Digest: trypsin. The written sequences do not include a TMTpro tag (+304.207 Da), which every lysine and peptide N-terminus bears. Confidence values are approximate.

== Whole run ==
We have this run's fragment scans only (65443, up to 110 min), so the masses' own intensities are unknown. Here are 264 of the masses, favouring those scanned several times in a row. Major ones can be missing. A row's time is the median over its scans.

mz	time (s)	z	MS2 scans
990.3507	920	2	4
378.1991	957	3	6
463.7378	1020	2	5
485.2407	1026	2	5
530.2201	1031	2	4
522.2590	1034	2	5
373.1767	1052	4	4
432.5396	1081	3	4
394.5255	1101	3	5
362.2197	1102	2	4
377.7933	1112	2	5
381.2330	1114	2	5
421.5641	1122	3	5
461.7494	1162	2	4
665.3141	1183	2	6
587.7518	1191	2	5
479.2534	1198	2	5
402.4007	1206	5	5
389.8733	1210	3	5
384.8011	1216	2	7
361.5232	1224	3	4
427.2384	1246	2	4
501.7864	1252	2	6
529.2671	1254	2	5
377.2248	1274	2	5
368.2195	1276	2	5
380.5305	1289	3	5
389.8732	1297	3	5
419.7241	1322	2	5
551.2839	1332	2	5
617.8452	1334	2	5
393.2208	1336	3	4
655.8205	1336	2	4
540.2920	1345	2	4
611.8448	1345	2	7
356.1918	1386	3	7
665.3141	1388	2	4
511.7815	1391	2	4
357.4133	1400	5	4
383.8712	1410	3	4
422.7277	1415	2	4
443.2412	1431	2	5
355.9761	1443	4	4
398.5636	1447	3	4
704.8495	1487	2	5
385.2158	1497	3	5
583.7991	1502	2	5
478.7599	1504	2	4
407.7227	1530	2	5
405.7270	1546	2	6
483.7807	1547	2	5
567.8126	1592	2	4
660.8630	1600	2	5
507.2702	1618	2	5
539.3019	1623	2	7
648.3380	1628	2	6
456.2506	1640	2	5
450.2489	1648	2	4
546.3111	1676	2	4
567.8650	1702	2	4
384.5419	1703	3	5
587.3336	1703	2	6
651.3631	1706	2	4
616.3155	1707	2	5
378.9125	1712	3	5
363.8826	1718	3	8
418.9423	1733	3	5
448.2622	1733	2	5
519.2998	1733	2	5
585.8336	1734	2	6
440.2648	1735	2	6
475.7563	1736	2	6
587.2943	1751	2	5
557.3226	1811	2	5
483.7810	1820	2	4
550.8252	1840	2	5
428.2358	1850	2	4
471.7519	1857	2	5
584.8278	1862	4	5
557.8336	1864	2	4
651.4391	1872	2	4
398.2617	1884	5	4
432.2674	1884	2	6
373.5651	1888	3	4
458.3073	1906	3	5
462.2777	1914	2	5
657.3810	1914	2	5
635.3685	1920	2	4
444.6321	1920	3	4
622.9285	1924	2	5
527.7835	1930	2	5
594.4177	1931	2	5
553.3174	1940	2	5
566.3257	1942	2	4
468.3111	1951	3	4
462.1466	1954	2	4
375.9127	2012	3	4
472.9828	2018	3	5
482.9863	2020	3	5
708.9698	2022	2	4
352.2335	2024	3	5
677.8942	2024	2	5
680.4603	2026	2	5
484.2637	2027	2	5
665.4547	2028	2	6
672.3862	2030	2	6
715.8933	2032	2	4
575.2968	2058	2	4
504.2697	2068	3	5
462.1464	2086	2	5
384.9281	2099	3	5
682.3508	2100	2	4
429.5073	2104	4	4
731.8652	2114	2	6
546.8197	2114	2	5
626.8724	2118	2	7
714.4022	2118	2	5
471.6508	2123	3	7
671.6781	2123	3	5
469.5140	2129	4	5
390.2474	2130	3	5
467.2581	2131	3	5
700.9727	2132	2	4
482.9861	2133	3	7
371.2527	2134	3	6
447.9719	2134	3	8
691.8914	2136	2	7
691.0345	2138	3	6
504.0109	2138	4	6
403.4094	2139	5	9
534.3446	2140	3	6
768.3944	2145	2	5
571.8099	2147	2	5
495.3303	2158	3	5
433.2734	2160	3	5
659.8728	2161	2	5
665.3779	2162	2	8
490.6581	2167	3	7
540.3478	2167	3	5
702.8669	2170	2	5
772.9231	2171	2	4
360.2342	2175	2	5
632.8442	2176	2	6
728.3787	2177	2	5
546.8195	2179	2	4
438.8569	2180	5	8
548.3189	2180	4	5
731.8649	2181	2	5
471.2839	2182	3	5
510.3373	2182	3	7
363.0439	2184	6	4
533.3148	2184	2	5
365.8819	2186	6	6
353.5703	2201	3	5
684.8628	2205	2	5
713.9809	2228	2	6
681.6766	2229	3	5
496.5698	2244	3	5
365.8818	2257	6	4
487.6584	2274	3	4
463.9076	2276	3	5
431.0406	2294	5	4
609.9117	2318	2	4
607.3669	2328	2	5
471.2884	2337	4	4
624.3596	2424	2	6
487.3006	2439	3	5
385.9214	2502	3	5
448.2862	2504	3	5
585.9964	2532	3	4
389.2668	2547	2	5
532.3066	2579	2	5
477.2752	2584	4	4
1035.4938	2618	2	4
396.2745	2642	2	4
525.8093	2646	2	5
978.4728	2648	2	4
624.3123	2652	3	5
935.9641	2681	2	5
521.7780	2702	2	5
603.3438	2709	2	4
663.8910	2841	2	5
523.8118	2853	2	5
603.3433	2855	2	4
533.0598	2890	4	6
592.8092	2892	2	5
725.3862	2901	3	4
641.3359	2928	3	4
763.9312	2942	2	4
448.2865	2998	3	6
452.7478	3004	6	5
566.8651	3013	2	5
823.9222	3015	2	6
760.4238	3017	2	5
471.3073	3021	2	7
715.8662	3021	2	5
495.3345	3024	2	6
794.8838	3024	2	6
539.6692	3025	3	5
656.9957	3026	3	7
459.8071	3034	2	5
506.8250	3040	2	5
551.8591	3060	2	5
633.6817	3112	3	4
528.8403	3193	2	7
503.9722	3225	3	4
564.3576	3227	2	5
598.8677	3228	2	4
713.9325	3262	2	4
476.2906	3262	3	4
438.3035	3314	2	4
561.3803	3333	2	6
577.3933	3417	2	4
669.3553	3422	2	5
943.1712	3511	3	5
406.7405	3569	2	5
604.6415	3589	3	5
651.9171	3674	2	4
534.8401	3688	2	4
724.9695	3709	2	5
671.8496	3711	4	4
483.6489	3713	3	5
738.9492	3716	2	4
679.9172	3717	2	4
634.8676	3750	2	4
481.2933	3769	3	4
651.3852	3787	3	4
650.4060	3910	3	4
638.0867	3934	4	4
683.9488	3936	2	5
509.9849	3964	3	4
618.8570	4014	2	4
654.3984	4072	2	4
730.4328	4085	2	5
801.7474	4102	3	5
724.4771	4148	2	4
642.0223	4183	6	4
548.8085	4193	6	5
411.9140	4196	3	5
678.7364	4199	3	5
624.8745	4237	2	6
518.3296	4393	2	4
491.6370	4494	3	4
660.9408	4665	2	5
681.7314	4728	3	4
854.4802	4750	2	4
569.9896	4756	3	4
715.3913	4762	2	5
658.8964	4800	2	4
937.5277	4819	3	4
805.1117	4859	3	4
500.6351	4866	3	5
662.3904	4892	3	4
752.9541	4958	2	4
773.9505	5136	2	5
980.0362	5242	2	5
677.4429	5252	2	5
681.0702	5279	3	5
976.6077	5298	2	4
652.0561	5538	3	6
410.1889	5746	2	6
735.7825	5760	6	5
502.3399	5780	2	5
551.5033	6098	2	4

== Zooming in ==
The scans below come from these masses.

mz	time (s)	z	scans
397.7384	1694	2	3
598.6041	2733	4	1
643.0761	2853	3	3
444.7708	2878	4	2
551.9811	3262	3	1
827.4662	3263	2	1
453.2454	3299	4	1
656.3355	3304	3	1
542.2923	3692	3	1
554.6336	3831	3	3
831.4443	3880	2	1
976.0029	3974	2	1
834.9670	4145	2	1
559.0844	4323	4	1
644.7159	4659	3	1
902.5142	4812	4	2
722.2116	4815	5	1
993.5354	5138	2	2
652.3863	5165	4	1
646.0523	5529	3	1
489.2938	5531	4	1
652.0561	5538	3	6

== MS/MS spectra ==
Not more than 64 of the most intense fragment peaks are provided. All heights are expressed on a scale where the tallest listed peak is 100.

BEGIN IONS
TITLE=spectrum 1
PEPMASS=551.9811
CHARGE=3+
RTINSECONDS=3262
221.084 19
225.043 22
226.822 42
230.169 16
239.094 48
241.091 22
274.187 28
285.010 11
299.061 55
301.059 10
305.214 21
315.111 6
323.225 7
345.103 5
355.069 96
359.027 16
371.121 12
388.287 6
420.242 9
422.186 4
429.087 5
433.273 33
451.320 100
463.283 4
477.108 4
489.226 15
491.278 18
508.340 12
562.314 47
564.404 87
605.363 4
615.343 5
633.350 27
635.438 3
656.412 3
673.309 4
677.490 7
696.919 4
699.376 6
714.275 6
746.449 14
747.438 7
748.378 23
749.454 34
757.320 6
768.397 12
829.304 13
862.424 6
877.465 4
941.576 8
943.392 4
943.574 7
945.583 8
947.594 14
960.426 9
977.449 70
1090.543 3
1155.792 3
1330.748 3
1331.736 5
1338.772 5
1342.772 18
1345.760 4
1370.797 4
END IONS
Best candidate: QEAN[Deamidated]NDILK
How sure: strong
Close rivals: -
Fragment matches:
ion	m/z
whole tag	305.21
int N[Deamidated]ND	345.10
b1	433.27
y1	451.32
b2	562.31
y2	564.40
a3	605.36
b3-H2O	615.34
b3	633.35
y3	677.49
b4	748.38
b5	862.42
b6-NH3	960.43
b6	977.45
b7	1090.54

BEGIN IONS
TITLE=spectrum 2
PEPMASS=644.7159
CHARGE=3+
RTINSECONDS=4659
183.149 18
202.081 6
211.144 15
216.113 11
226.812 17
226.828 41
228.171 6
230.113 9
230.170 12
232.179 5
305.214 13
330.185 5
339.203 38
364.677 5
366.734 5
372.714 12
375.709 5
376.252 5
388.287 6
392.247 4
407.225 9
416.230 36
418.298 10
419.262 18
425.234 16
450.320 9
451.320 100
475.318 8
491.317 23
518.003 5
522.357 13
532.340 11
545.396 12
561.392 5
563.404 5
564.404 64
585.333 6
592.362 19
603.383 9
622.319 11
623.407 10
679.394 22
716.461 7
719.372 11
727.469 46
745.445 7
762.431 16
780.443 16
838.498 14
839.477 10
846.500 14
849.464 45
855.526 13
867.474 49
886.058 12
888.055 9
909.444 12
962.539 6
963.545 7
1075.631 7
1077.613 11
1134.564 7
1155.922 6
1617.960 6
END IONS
Best candidate: SVTSTSPLQYLK
How sure: very strong
Close rivals: -
Fragment matches:
ion	m/z
int PL-CO	183.15
int PL	211.14
whole tag	305.21
int PLQ	339.20
b1	392.25
y1	451.32
b2	491.32
y2	564.40
b3	592.36
b4	679.39
y3	727.47
b5-H2O	762.43
b5	780.44
y4-NH3	838.50
a6	839.48
b6-H2O	849.46
y4	855.53
b6	867.47
b8	1077.61

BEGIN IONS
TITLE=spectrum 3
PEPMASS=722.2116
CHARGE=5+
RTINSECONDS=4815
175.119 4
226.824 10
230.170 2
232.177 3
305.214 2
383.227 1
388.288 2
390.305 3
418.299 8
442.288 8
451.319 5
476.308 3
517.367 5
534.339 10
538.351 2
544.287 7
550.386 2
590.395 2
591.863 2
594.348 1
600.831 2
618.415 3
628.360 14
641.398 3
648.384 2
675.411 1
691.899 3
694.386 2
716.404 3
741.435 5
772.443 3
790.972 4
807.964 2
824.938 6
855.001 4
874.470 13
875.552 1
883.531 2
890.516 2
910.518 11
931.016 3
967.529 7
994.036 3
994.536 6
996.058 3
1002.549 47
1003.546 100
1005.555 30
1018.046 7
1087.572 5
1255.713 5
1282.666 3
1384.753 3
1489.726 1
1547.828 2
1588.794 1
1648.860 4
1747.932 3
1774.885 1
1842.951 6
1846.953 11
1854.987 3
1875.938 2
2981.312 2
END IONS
Best candidate: TQTKPMSVVQAQVSILSIPEDAHSK
How sure: very strong
Close rivals: -
Fragment matches:
ion	m/z
whole tag	305.21
y1	451.32
b4++	534.34
y2	538.35
y7++	544.29
y8++	600.83
b6++	648.38
y3	675.41
b7++	691.90
b8++	741.44
b9++	790.97
b10++	855.00
b11++	890.52
y7	1087.57

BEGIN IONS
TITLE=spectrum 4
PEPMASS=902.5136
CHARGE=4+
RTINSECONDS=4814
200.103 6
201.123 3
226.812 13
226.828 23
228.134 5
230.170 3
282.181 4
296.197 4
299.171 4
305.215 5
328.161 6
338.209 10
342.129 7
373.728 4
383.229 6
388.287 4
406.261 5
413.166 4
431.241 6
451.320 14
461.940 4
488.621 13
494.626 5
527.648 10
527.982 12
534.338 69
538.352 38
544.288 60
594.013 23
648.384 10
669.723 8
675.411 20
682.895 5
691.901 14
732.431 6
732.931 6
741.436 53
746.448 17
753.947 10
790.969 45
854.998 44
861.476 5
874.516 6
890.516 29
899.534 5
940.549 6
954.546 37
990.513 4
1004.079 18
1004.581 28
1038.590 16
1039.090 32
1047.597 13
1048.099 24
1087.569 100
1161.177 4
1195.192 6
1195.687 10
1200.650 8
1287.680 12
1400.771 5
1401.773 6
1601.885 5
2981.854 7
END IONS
The same neutral mass as scan 3, at another charge and at about the same time. Recurring here: scan 3's b9++, b10++, b11++, y1, y2, y3, y7 and y7++.
Best candidate: TQTKPMSVVQAQVSILSIPEDAHSK
How sure: very strong
Close rivals: -
Fragment matches:
ion	m/z
int QA	200.10
int SI	201.12
int VQ	228.13
int VQA	299.17
whole tag	305.22
int QAQ	328.16
y3++	338.21
int PED	342.13
y4++	373.73
b1	406.26
int PEDA	413.17
y5++	431.24
y1	451.32
b4++	534.34
y2	538.35
y7++	544.29
b6++	648.38
y3	675.41
b7-H2O++	682.90
b7++	691.90
b8-H2O++	732.43
b8-H2O++ iso1	732.93
b8++	741.44
y4	746.45
b9++	790.97
b10++	855.00
y5	861.48
b11++	890.52
b12++	954.55
y6	990.51
b13++	1004.08
b13++ iso1	1004.58
b14-H2O++	1038.59
b14-NH3++	1039.09
b14++	1047.60
b14++ iso1	1048.10
y7	1087.57
b17-H2O++	1195.19
b17-NH3++	1195.69
y8	1200.65
y9	1287.68
y10	1400.77
y10 iso1	1401.77

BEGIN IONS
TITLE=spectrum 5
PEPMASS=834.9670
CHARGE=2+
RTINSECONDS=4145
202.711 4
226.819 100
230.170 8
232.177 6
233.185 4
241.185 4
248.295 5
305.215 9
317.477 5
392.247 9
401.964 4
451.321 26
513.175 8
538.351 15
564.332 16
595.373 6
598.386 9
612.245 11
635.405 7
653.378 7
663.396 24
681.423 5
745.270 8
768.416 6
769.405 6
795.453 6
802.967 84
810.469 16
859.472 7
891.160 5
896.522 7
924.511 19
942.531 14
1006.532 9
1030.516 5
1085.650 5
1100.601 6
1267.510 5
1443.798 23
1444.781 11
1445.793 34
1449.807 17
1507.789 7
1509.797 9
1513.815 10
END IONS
Best candidate: STAVFNM[Oxidation]FK
How sure: very strong
Close rivals: -
Fragment matches:
ion	m/z
whole tag	305.22
b1	392.25
y1	451.32
b3	564.33
y2	598.39
a4	635.41
b4	663.40
y3-CH4SO	681.42
precursor-CH4SO++	802.97
b5	810.47
y4	859.47
a6	896.52
b6	924.51
y5	1006.53

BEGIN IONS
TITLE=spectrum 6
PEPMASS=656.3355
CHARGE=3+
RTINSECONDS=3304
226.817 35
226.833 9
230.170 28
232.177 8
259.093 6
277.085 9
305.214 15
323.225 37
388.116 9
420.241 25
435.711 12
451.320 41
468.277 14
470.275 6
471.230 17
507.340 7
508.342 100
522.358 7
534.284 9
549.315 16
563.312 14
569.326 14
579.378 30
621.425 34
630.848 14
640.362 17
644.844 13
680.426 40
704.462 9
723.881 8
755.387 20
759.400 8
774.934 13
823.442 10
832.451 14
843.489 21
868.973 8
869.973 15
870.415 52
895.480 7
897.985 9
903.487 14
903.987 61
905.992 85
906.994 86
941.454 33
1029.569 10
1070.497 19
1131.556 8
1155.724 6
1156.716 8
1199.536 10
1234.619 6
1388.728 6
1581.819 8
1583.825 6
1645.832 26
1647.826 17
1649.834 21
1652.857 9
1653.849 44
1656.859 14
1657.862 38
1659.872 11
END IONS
Best candidate: YTADDAEEM[Oxidation]IGK
How sure: very strong
Close rivals: -
Fragment matches:
ion	m/z
whole tag	305.21
y1	451.32
b1	468.28
y2	508.34
b2	569.33
y3	621.43
b3	640.36
y4-CH4SO	704.46
b4	755.39
b5	870.42
b6	941.45
b7	1070.50
b8	1199.54

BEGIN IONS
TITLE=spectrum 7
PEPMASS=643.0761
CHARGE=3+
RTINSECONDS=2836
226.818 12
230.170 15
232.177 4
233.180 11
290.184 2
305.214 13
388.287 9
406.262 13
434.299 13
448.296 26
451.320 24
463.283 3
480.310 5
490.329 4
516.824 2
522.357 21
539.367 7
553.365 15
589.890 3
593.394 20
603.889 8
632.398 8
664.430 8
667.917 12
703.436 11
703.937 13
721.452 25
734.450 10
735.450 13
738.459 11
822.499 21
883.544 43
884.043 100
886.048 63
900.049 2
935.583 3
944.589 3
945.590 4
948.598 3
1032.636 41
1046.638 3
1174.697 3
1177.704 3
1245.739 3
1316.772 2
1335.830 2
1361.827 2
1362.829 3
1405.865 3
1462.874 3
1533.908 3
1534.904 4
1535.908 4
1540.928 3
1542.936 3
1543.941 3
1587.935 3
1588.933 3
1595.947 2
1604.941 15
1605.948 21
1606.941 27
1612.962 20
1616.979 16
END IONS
Best candidate: TGKPLTGAAAK
How sure: very strong
Close rivals: -
Fragment matches:
ion	m/z
whole tag	305.21
b1	406.26
b3++	448.30
y1	451.32
b2	463.28
y8++	516.82
y2	522.36
b5++	553.37
y3	593.39
b6++	603.89
b7++	632.40
y4	664.43
b8++	667.92
b9++	703.44
b9++ iso1	703.94
y5	721.45
y6	822.50
y7	935.58
y8	1032.64
b9	1405.87

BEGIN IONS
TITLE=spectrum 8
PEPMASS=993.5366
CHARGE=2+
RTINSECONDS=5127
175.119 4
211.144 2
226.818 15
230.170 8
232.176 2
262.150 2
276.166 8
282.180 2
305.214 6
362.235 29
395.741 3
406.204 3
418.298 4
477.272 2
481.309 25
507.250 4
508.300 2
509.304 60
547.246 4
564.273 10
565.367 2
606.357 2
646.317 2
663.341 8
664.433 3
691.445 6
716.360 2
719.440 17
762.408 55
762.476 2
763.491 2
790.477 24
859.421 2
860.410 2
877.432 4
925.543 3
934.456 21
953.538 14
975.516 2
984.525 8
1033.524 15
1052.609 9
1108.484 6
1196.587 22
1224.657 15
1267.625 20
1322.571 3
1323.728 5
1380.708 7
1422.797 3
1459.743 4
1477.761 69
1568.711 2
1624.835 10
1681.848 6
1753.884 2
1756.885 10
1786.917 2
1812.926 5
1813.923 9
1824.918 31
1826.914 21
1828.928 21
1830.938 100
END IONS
Best candidate: GFPLAYVGDVVGTGSSR
How sure: very strong
Close rivals: -
Fragment matches:
ion	m/z
y1	175.12
int PL	211.14
y2	262.15
int PLA	282.18
whole tag	305.21
b1	362.24
y4	406.20
a2	481.31
y5	507.25
b2	509.30
y6-NH3	547.25
y6	564.27
b3	606.36
y7-NH3	646.32
y7	663.34
a4	691.45
b4	719.44
y8	762.41
b5	790.48
y9-H2O	859.42
y9-NH3	860.41
y9	877.43
a6	925.54
y10	934.46
b6	953.54
precursor-H2O++	984.53
y11	1033.52
b7	1052.61
y12	1196.59
b9	1224.66
y13	1267.63
b10	1323.73
y14	1380.71
b11	1422.80
y15-H2O	1459.74
y15	1477.76
y16	1624.84

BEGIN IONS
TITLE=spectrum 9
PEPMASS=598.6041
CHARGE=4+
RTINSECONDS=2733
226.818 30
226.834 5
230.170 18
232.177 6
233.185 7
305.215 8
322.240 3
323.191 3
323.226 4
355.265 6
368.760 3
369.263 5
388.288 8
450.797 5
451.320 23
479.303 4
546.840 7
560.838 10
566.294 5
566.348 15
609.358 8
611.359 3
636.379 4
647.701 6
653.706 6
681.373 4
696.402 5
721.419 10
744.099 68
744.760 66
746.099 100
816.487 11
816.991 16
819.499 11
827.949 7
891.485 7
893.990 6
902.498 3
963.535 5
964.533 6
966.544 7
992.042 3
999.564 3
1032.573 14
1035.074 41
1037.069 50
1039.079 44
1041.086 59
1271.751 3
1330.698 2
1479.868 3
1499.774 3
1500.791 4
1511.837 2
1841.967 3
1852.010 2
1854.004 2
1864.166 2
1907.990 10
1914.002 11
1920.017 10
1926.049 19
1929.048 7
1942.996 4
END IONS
Best candidate: KYGYTGKDDK
How sure: strong
Close rivals: -
Fragment matches:
ion	m/z
whole tag	305.22
b1++	369.26
b2++	450.80
y1	451.32
b3++	479.30
b4++	560.84
y2	566.35
b8+++	609.36
b5++	611.36
y6++	636.38
b9+++	647.70
y3	681.37
y9++	827.95
y6	1271.75

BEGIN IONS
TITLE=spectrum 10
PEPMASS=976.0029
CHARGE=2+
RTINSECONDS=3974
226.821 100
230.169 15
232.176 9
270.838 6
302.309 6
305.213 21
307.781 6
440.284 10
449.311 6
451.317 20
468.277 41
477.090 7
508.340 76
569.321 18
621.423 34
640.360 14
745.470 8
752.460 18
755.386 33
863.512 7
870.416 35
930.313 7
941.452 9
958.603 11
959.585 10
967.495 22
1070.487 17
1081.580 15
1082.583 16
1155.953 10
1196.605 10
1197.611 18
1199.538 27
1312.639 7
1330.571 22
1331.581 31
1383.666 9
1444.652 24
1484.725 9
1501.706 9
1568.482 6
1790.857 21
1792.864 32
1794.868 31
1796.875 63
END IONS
Against scan 6, this peptide measures about 15.99 Da lighter. The peaks in common include scan 6's b4, b5, b6, b7, b8, y1, y2 and y3.
Best candidate: YTADDAEEMIGK
How sure: very strong
Close rivals: -
Fragment matches:
ion	m/z
whole tag	305.21
a1	440.28
y1	451.32
b1	468.28
y2	508.34
b2	569.32
y3	621.42
b3	640.36
y4	752.46
b4	755.39
b5	870.42
b6	941.45
precursor-NH3++	967.50
b7	1070.49
y7	1081.58
y7 iso1	1082.58
y8	1196.61
b8	1199.54
b9	1330.57
b9 iso1	1331.58

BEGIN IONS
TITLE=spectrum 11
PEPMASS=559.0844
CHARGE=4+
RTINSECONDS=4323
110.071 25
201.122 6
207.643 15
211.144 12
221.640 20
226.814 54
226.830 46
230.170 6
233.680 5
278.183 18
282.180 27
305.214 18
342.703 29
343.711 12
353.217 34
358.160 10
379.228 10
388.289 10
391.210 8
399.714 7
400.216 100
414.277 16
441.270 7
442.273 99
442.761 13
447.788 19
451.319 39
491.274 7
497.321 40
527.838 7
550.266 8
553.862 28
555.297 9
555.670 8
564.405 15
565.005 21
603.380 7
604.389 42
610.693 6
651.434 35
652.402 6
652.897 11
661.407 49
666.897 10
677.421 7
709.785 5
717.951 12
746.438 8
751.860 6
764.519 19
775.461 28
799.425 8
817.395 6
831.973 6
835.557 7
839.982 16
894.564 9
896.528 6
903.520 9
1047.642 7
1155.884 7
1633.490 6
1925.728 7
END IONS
Best candidate: HLEDLNTLVSLSKR
How sure: very strong
Close rivals: -
Fragment matches:
ion	m/z
immonium H	110.07
int SL	201.12
b1++	221.64
b2++	278.18
whole tag	305.21
b3++	342.70
int LED	358.16
b4-H2O++	391.21
b4++	400.22
a1	414.28
y9+++	441.27
b1	442.27
y5++	447.79
y6++	497.32
y7++	553.86
b7-H2O++	555.30
y8++	604.39
y9-H2O++	652.40
y9-NH3++	652.90
y9++	661.41
y3-NH3	677.42
y10++	717.95
y11++	775.46
b4	799.43
y12++	839.98
y5	894.56
y13++	896.53

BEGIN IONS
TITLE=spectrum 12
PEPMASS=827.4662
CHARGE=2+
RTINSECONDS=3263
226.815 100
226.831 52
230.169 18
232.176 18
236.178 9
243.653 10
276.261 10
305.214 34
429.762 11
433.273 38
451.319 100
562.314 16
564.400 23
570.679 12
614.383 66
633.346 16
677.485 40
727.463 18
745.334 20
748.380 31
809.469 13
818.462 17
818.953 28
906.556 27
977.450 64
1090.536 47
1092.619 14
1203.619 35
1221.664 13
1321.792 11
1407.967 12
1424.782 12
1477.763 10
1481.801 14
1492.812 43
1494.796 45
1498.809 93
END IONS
Same neutral mass as scan 1, at another charge and at about the same time. Shared peaks include that scan's b2, b3, b4, b6, b7, y1, y2 and y3.
Best candidate: QEAN[Deamidated]NDILK
How sure: very strong
Close rivals: -
Fragment matches:
ion	m/z
whole tag	305.21
b1	433.27
y1	451.32
b2	562.31
y2	564.40
b3	633.35
y3	677.49
b4	748.38
precursor-H2O++	818.46
precursor-NH3++	818.95
y5	906.56
b6	977.45
b7	1090.54
y7	1092.62
b8	1203.62
y8	1221.66

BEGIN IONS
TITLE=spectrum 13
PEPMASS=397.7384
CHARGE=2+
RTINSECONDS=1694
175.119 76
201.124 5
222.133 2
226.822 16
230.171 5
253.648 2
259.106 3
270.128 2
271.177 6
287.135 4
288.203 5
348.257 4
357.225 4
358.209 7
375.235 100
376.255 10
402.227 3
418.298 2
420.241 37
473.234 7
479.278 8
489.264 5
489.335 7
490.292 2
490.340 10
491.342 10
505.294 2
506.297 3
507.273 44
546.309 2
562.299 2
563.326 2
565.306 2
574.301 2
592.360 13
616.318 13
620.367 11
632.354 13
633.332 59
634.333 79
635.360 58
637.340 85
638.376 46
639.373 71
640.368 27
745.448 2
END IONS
Best candidate: unassigned

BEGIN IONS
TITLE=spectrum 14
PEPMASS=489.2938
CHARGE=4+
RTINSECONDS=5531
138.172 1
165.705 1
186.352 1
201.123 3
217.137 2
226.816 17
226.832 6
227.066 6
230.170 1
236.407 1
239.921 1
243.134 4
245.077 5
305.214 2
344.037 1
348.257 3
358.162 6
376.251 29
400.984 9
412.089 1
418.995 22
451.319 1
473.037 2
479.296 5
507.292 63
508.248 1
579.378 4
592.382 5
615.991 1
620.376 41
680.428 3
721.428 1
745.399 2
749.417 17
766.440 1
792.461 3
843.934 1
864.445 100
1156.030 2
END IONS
Best candidate: AMLEDIAILTGAK
How sure: very strong
Close rivals: -
Fragment matches:
ion	m/z
int ED-H2O	227.07
int LE	243.13
int ED	245.08
whole tag	305.21
a1	348.26
int LED	358.16
b1	376.25
y1	451.32
a2	479.30
b2	507.29
y3	579.38
a3	592.38
b3	620.38
y4	680.43
a4	721.43
b4	749.42
b5	864.45

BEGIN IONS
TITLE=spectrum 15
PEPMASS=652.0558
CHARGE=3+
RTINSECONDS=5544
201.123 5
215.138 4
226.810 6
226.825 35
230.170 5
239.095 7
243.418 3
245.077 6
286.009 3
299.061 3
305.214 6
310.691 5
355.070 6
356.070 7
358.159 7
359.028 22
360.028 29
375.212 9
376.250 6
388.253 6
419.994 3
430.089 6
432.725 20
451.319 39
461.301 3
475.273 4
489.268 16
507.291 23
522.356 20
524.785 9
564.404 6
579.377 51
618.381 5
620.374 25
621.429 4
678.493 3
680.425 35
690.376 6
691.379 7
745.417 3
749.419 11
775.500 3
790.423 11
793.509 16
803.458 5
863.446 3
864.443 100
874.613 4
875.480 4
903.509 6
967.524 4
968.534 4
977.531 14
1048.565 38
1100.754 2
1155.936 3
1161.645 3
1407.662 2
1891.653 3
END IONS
The same neutral mass as scan 14, in a different charge state and at about the same time. Recurring here: scan 14's b1, b2, b3, b4, b5, y1, y3 and y4.
Best candidate: AMLEDIAILTGAK
How sure: very strong
Close rivals: -
Fragment matches:
ion	m/z
int LT	215.14
int ED	245.08
whole tag	305.21
int LED	358.16
b1	376.25
y5-H2O++	388.25
y1	451.32
b2	507.29
y2	522.36
y3	579.38
b3	620.37
y4	680.43
b4	749.42
y5-H2O	775.50
y5	793.51
b5	864.44
b6	977.53
b7	1048.57
b8	1161.65

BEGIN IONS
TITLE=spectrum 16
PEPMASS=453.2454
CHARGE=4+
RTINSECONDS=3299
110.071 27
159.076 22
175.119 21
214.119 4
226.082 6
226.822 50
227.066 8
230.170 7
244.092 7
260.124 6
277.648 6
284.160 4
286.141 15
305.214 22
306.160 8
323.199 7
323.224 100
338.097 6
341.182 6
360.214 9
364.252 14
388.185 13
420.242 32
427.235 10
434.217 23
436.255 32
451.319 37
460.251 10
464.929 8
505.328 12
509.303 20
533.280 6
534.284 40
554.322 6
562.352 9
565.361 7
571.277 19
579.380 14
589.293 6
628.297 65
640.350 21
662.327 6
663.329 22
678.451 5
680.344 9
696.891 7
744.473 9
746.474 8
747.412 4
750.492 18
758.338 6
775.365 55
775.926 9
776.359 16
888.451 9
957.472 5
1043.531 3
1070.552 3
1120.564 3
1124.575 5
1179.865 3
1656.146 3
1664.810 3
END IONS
Best candidate: TGTGTLSIFGHQMR
How sure: very strong
Close rivals: -
Fragment matches:
ion	m/z
immonium H	110.07
y1	175.12
int TGT	260.12
y4++	286.14
whole tag	305.21
y2	306.16
y6++	388.19
y3	434.22
y4	571.28
y5	628.30
y6-NH3	758.34
y6	775.37
y7	888.45
y8-H2O	957.47
y9-H2O	1070.55

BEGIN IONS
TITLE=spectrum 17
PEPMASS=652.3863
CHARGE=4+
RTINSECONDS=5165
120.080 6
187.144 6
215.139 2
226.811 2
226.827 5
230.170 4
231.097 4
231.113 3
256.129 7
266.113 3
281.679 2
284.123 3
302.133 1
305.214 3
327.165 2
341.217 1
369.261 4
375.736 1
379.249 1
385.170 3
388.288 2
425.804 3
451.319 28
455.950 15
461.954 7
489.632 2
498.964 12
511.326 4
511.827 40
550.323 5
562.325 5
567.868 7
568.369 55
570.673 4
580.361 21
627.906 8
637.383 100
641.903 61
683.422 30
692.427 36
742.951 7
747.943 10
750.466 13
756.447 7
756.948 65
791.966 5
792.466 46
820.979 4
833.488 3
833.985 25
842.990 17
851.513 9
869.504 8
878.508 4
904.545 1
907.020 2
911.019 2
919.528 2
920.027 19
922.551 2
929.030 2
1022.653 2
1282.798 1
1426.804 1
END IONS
Best candidate: KLGDLFTEATATIGEK
How sure: very strong
Close rivals: -
Fragment matches:
ion	m/z
immonium F	120.08
int TI-CO	187.14
int TI	215.14
int TE	231.10
y2-H2O++	281.68
int TEA-H2O	284.12
int TEA	302.13
whole tag	305.21
b1++	369.26
y4++	375.74
b2++	425.80
y1	451.32
b4++	511.83
b5++	568.37
y2	580.36
y3	637.38
b6++	641.90
b7-H2O++	683.42
b7++	692.43
b8-H2O++	747.94
y4	750.47
b8++	756.95
b9++	792.47
b10-H2O++	833.99
b10++	842.99
y5	851.51
b11-H2O++	869.50
b11++	878.51
y6-H2O	904.55
b12-H2O++	920.03
y6	922.55
b12++	929.03
b4	1022.65
b6	1282.80

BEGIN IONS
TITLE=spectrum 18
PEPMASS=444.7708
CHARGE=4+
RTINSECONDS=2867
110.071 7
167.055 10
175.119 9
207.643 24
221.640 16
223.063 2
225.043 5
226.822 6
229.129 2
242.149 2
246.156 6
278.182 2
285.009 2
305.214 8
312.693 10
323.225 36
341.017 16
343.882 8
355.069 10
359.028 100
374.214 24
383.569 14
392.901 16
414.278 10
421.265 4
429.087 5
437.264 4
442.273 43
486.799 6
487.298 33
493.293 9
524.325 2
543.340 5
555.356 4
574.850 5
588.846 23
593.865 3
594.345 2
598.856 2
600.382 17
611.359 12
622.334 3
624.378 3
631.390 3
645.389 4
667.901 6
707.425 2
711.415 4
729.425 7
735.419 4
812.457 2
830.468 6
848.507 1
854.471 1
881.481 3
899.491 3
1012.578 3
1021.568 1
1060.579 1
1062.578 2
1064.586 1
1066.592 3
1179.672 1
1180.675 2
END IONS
Best candidate: HIAVKESEVR
How sure: very weak
Close rivals: -
Fragment matches:
ion	m/z
immonium H	110.07
y1	175.12
b1++	221.64
b2++	278.18
whole tag	305.21
a1	414.28
b1	442.27
b2	555.36
y8++	611.36
y9++	667.90

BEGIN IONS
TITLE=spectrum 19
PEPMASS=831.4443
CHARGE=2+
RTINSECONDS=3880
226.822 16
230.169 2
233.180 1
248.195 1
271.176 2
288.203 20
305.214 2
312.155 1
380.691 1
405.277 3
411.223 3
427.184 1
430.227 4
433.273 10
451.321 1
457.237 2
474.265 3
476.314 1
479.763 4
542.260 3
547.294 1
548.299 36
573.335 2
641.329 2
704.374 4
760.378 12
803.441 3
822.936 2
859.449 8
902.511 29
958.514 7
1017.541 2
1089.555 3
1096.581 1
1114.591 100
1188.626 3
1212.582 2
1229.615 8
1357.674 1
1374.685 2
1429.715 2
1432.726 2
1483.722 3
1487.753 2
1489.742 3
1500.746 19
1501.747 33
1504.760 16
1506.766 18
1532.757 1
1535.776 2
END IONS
Best candidate: QDPDVVMVGEIR
How sure: very strong
Close rivals: -
Fragment matches:
ion	m/z
y2-NH3	271.18
y2	288.20
whole tag	305.21
int PDV	312.16
a1	405.28
int PDVV	411.22
int DPDV	427.18
b1	433.27
y4-NH3	457.24
y4	474.27
int PDVVM	542.26
b2	548.30
y5	573.34
int PDVVMV	641.33
y6	704.37
b4	760.38
y7	803.44
precursor-NH3++	822.94
b5	859.45
y8	902.51
b6	958.51
y9	1017.54
b7	1089.56
y10-H2O	1096.58
y10	1114.59
b8	1188.63
y11-NH3	1212.58
y11	1229.62
b10	1374.69

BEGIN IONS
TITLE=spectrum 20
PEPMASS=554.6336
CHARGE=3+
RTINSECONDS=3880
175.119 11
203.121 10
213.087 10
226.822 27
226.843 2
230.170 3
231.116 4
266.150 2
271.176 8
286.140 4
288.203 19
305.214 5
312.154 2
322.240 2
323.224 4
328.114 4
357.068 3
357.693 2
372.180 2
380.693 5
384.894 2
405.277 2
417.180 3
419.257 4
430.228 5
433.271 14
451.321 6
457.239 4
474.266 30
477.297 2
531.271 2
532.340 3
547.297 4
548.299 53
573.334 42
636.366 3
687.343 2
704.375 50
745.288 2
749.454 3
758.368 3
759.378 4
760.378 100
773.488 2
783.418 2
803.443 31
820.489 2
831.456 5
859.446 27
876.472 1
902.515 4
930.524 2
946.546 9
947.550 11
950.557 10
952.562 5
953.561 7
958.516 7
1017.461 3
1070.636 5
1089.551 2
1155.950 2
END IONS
The same neutral mass as scan 19, in a different charge state and at about the same time. The peaks in common include that scan's b6, b7, y2, y4, y5, y6, y7 and y8.
Best candidate: QDPDVVMVGEIR
How sure: very strong
Close rivals: -
Fragment matches:
ion	m/z
y1	175.12
int VM-CO	203.12
int DP	213.09
int VM	231.12
y2-NH3	271.18
int VGE	286.14
y2	288.20
whole tag	305.21
int PDV	312.15
int DPD	328.11
a1	405.28
int MVGE	417.18
b1	433.27
y4-NH3	457.24
y4	474.27
b2-NH3	531.27
b2	548.30
y5	573.33
y6-NH3	687.34
y6	704.38
b4	760.38
y7	803.44
a5	831.46
b5	859.45
y8	902.52
a6	930.52
b6	958.52
b7	1089.55

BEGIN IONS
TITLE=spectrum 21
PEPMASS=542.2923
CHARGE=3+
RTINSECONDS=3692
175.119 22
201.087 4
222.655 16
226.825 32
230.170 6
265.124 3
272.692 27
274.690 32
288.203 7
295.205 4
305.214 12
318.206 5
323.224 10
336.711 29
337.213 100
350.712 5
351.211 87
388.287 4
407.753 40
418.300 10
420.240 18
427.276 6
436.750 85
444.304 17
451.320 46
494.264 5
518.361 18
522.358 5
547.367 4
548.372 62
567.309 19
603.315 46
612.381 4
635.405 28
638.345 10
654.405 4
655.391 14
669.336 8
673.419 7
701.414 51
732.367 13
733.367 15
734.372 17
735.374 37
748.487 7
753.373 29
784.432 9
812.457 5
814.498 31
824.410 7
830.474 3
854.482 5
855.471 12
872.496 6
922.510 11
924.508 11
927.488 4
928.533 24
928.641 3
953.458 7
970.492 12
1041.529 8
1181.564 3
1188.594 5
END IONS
Best candidate: DFADAELDRIR
How sure: very strong
Close rivals: -
Fragment matches:
ion	m/z
y1	175.12
y3++	222.66
y2	288.20
whole tag	305.21
y5++	336.71
b1	420.24
y3-NH3	427.28
y7++	436.75
y3	444.30
y8++	494.26
b2	567.31
y10++	603.32
b3	638.35
y5-H2O	654.41
y5-NH3	655.39
b9++	669.34
b4	753.37
y6-NH3	784.43
b5	824.41
y7-H2O	854.48
y7-NH3	855.47
y7	872.50
b6	953.46
y8-NH3	970.49
y9-NH3	1041.53
b8	1181.56
y10-NH3	1188.59

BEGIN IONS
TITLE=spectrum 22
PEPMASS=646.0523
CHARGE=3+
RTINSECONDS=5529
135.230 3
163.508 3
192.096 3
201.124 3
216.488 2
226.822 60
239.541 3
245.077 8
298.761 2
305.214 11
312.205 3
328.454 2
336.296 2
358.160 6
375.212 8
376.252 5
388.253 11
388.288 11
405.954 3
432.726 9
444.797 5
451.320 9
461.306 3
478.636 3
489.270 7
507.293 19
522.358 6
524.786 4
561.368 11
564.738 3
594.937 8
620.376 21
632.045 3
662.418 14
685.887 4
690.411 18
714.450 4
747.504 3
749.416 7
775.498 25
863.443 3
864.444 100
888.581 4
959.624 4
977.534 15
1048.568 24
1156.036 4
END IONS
Relative to scan 15, the neutral mass is about 18.01 Da lighter. The peaks in common include that scan's b2, b3, b4, b5, b6, b7, y1 and y2. Shifted by that mass: scan 15's y4 to 662.42, y5 to 775.50.
Best candidate: AMLEDIAILT[Dehydrated]GAK
How sure: moderate
Close rivals: -
Fragment matches:
ion	m/z
int ED	245.08
whole tag	305.21
int LED	358.16
b1	376.25
y5++	388.25
y6++	444.80
y1	451.32
b2	507.29
y2	522.36
y3-H2O	561.37
b3	620.38
y4	662.42
b4	749.42
y5	775.50
b5	864.44
y6	888.58
y7	959.62
b6	977.53
b7	1048.57

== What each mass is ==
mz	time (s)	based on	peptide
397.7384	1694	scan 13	unknown
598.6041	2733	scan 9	KYGYTGKDDK
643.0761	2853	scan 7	TGKPLTGAAAK
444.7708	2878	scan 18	HIAVKESEVR (only a guess)
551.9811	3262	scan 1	QEAN[Deamidated]NDILK
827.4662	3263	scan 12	QEAN[Deamidated]NDILK
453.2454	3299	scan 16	TGTGTLSIFGHQMR
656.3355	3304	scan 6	YTADDAEEM[Oxidation]IGK
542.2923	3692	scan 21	DFADAELDRIR
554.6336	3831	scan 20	QDPDVVMVGEIR
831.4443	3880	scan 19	QDPDVVMVGEIR
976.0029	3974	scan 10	YTADDAEEMIGK
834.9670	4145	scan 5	STAVFNM[Oxidation]FK
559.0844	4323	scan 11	HLEDLNTLVSLSKR
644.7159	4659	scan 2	SVTSTSPLQYLK
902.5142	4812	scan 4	TQTKPMSVVQAQVSILSIPEDAHSK
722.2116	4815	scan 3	TQTKPMSVVQAQVSILSIPEDAHSK
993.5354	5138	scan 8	GFPLAYVGDVVGTGSSR
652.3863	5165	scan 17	KLGDLFTEATATIGEK
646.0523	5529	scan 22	AMLEDIAILT[Dehydrated]GAK (uncertain)
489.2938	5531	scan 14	AMLEDIAILTGAK
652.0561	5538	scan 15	AMLEDIAILTGAK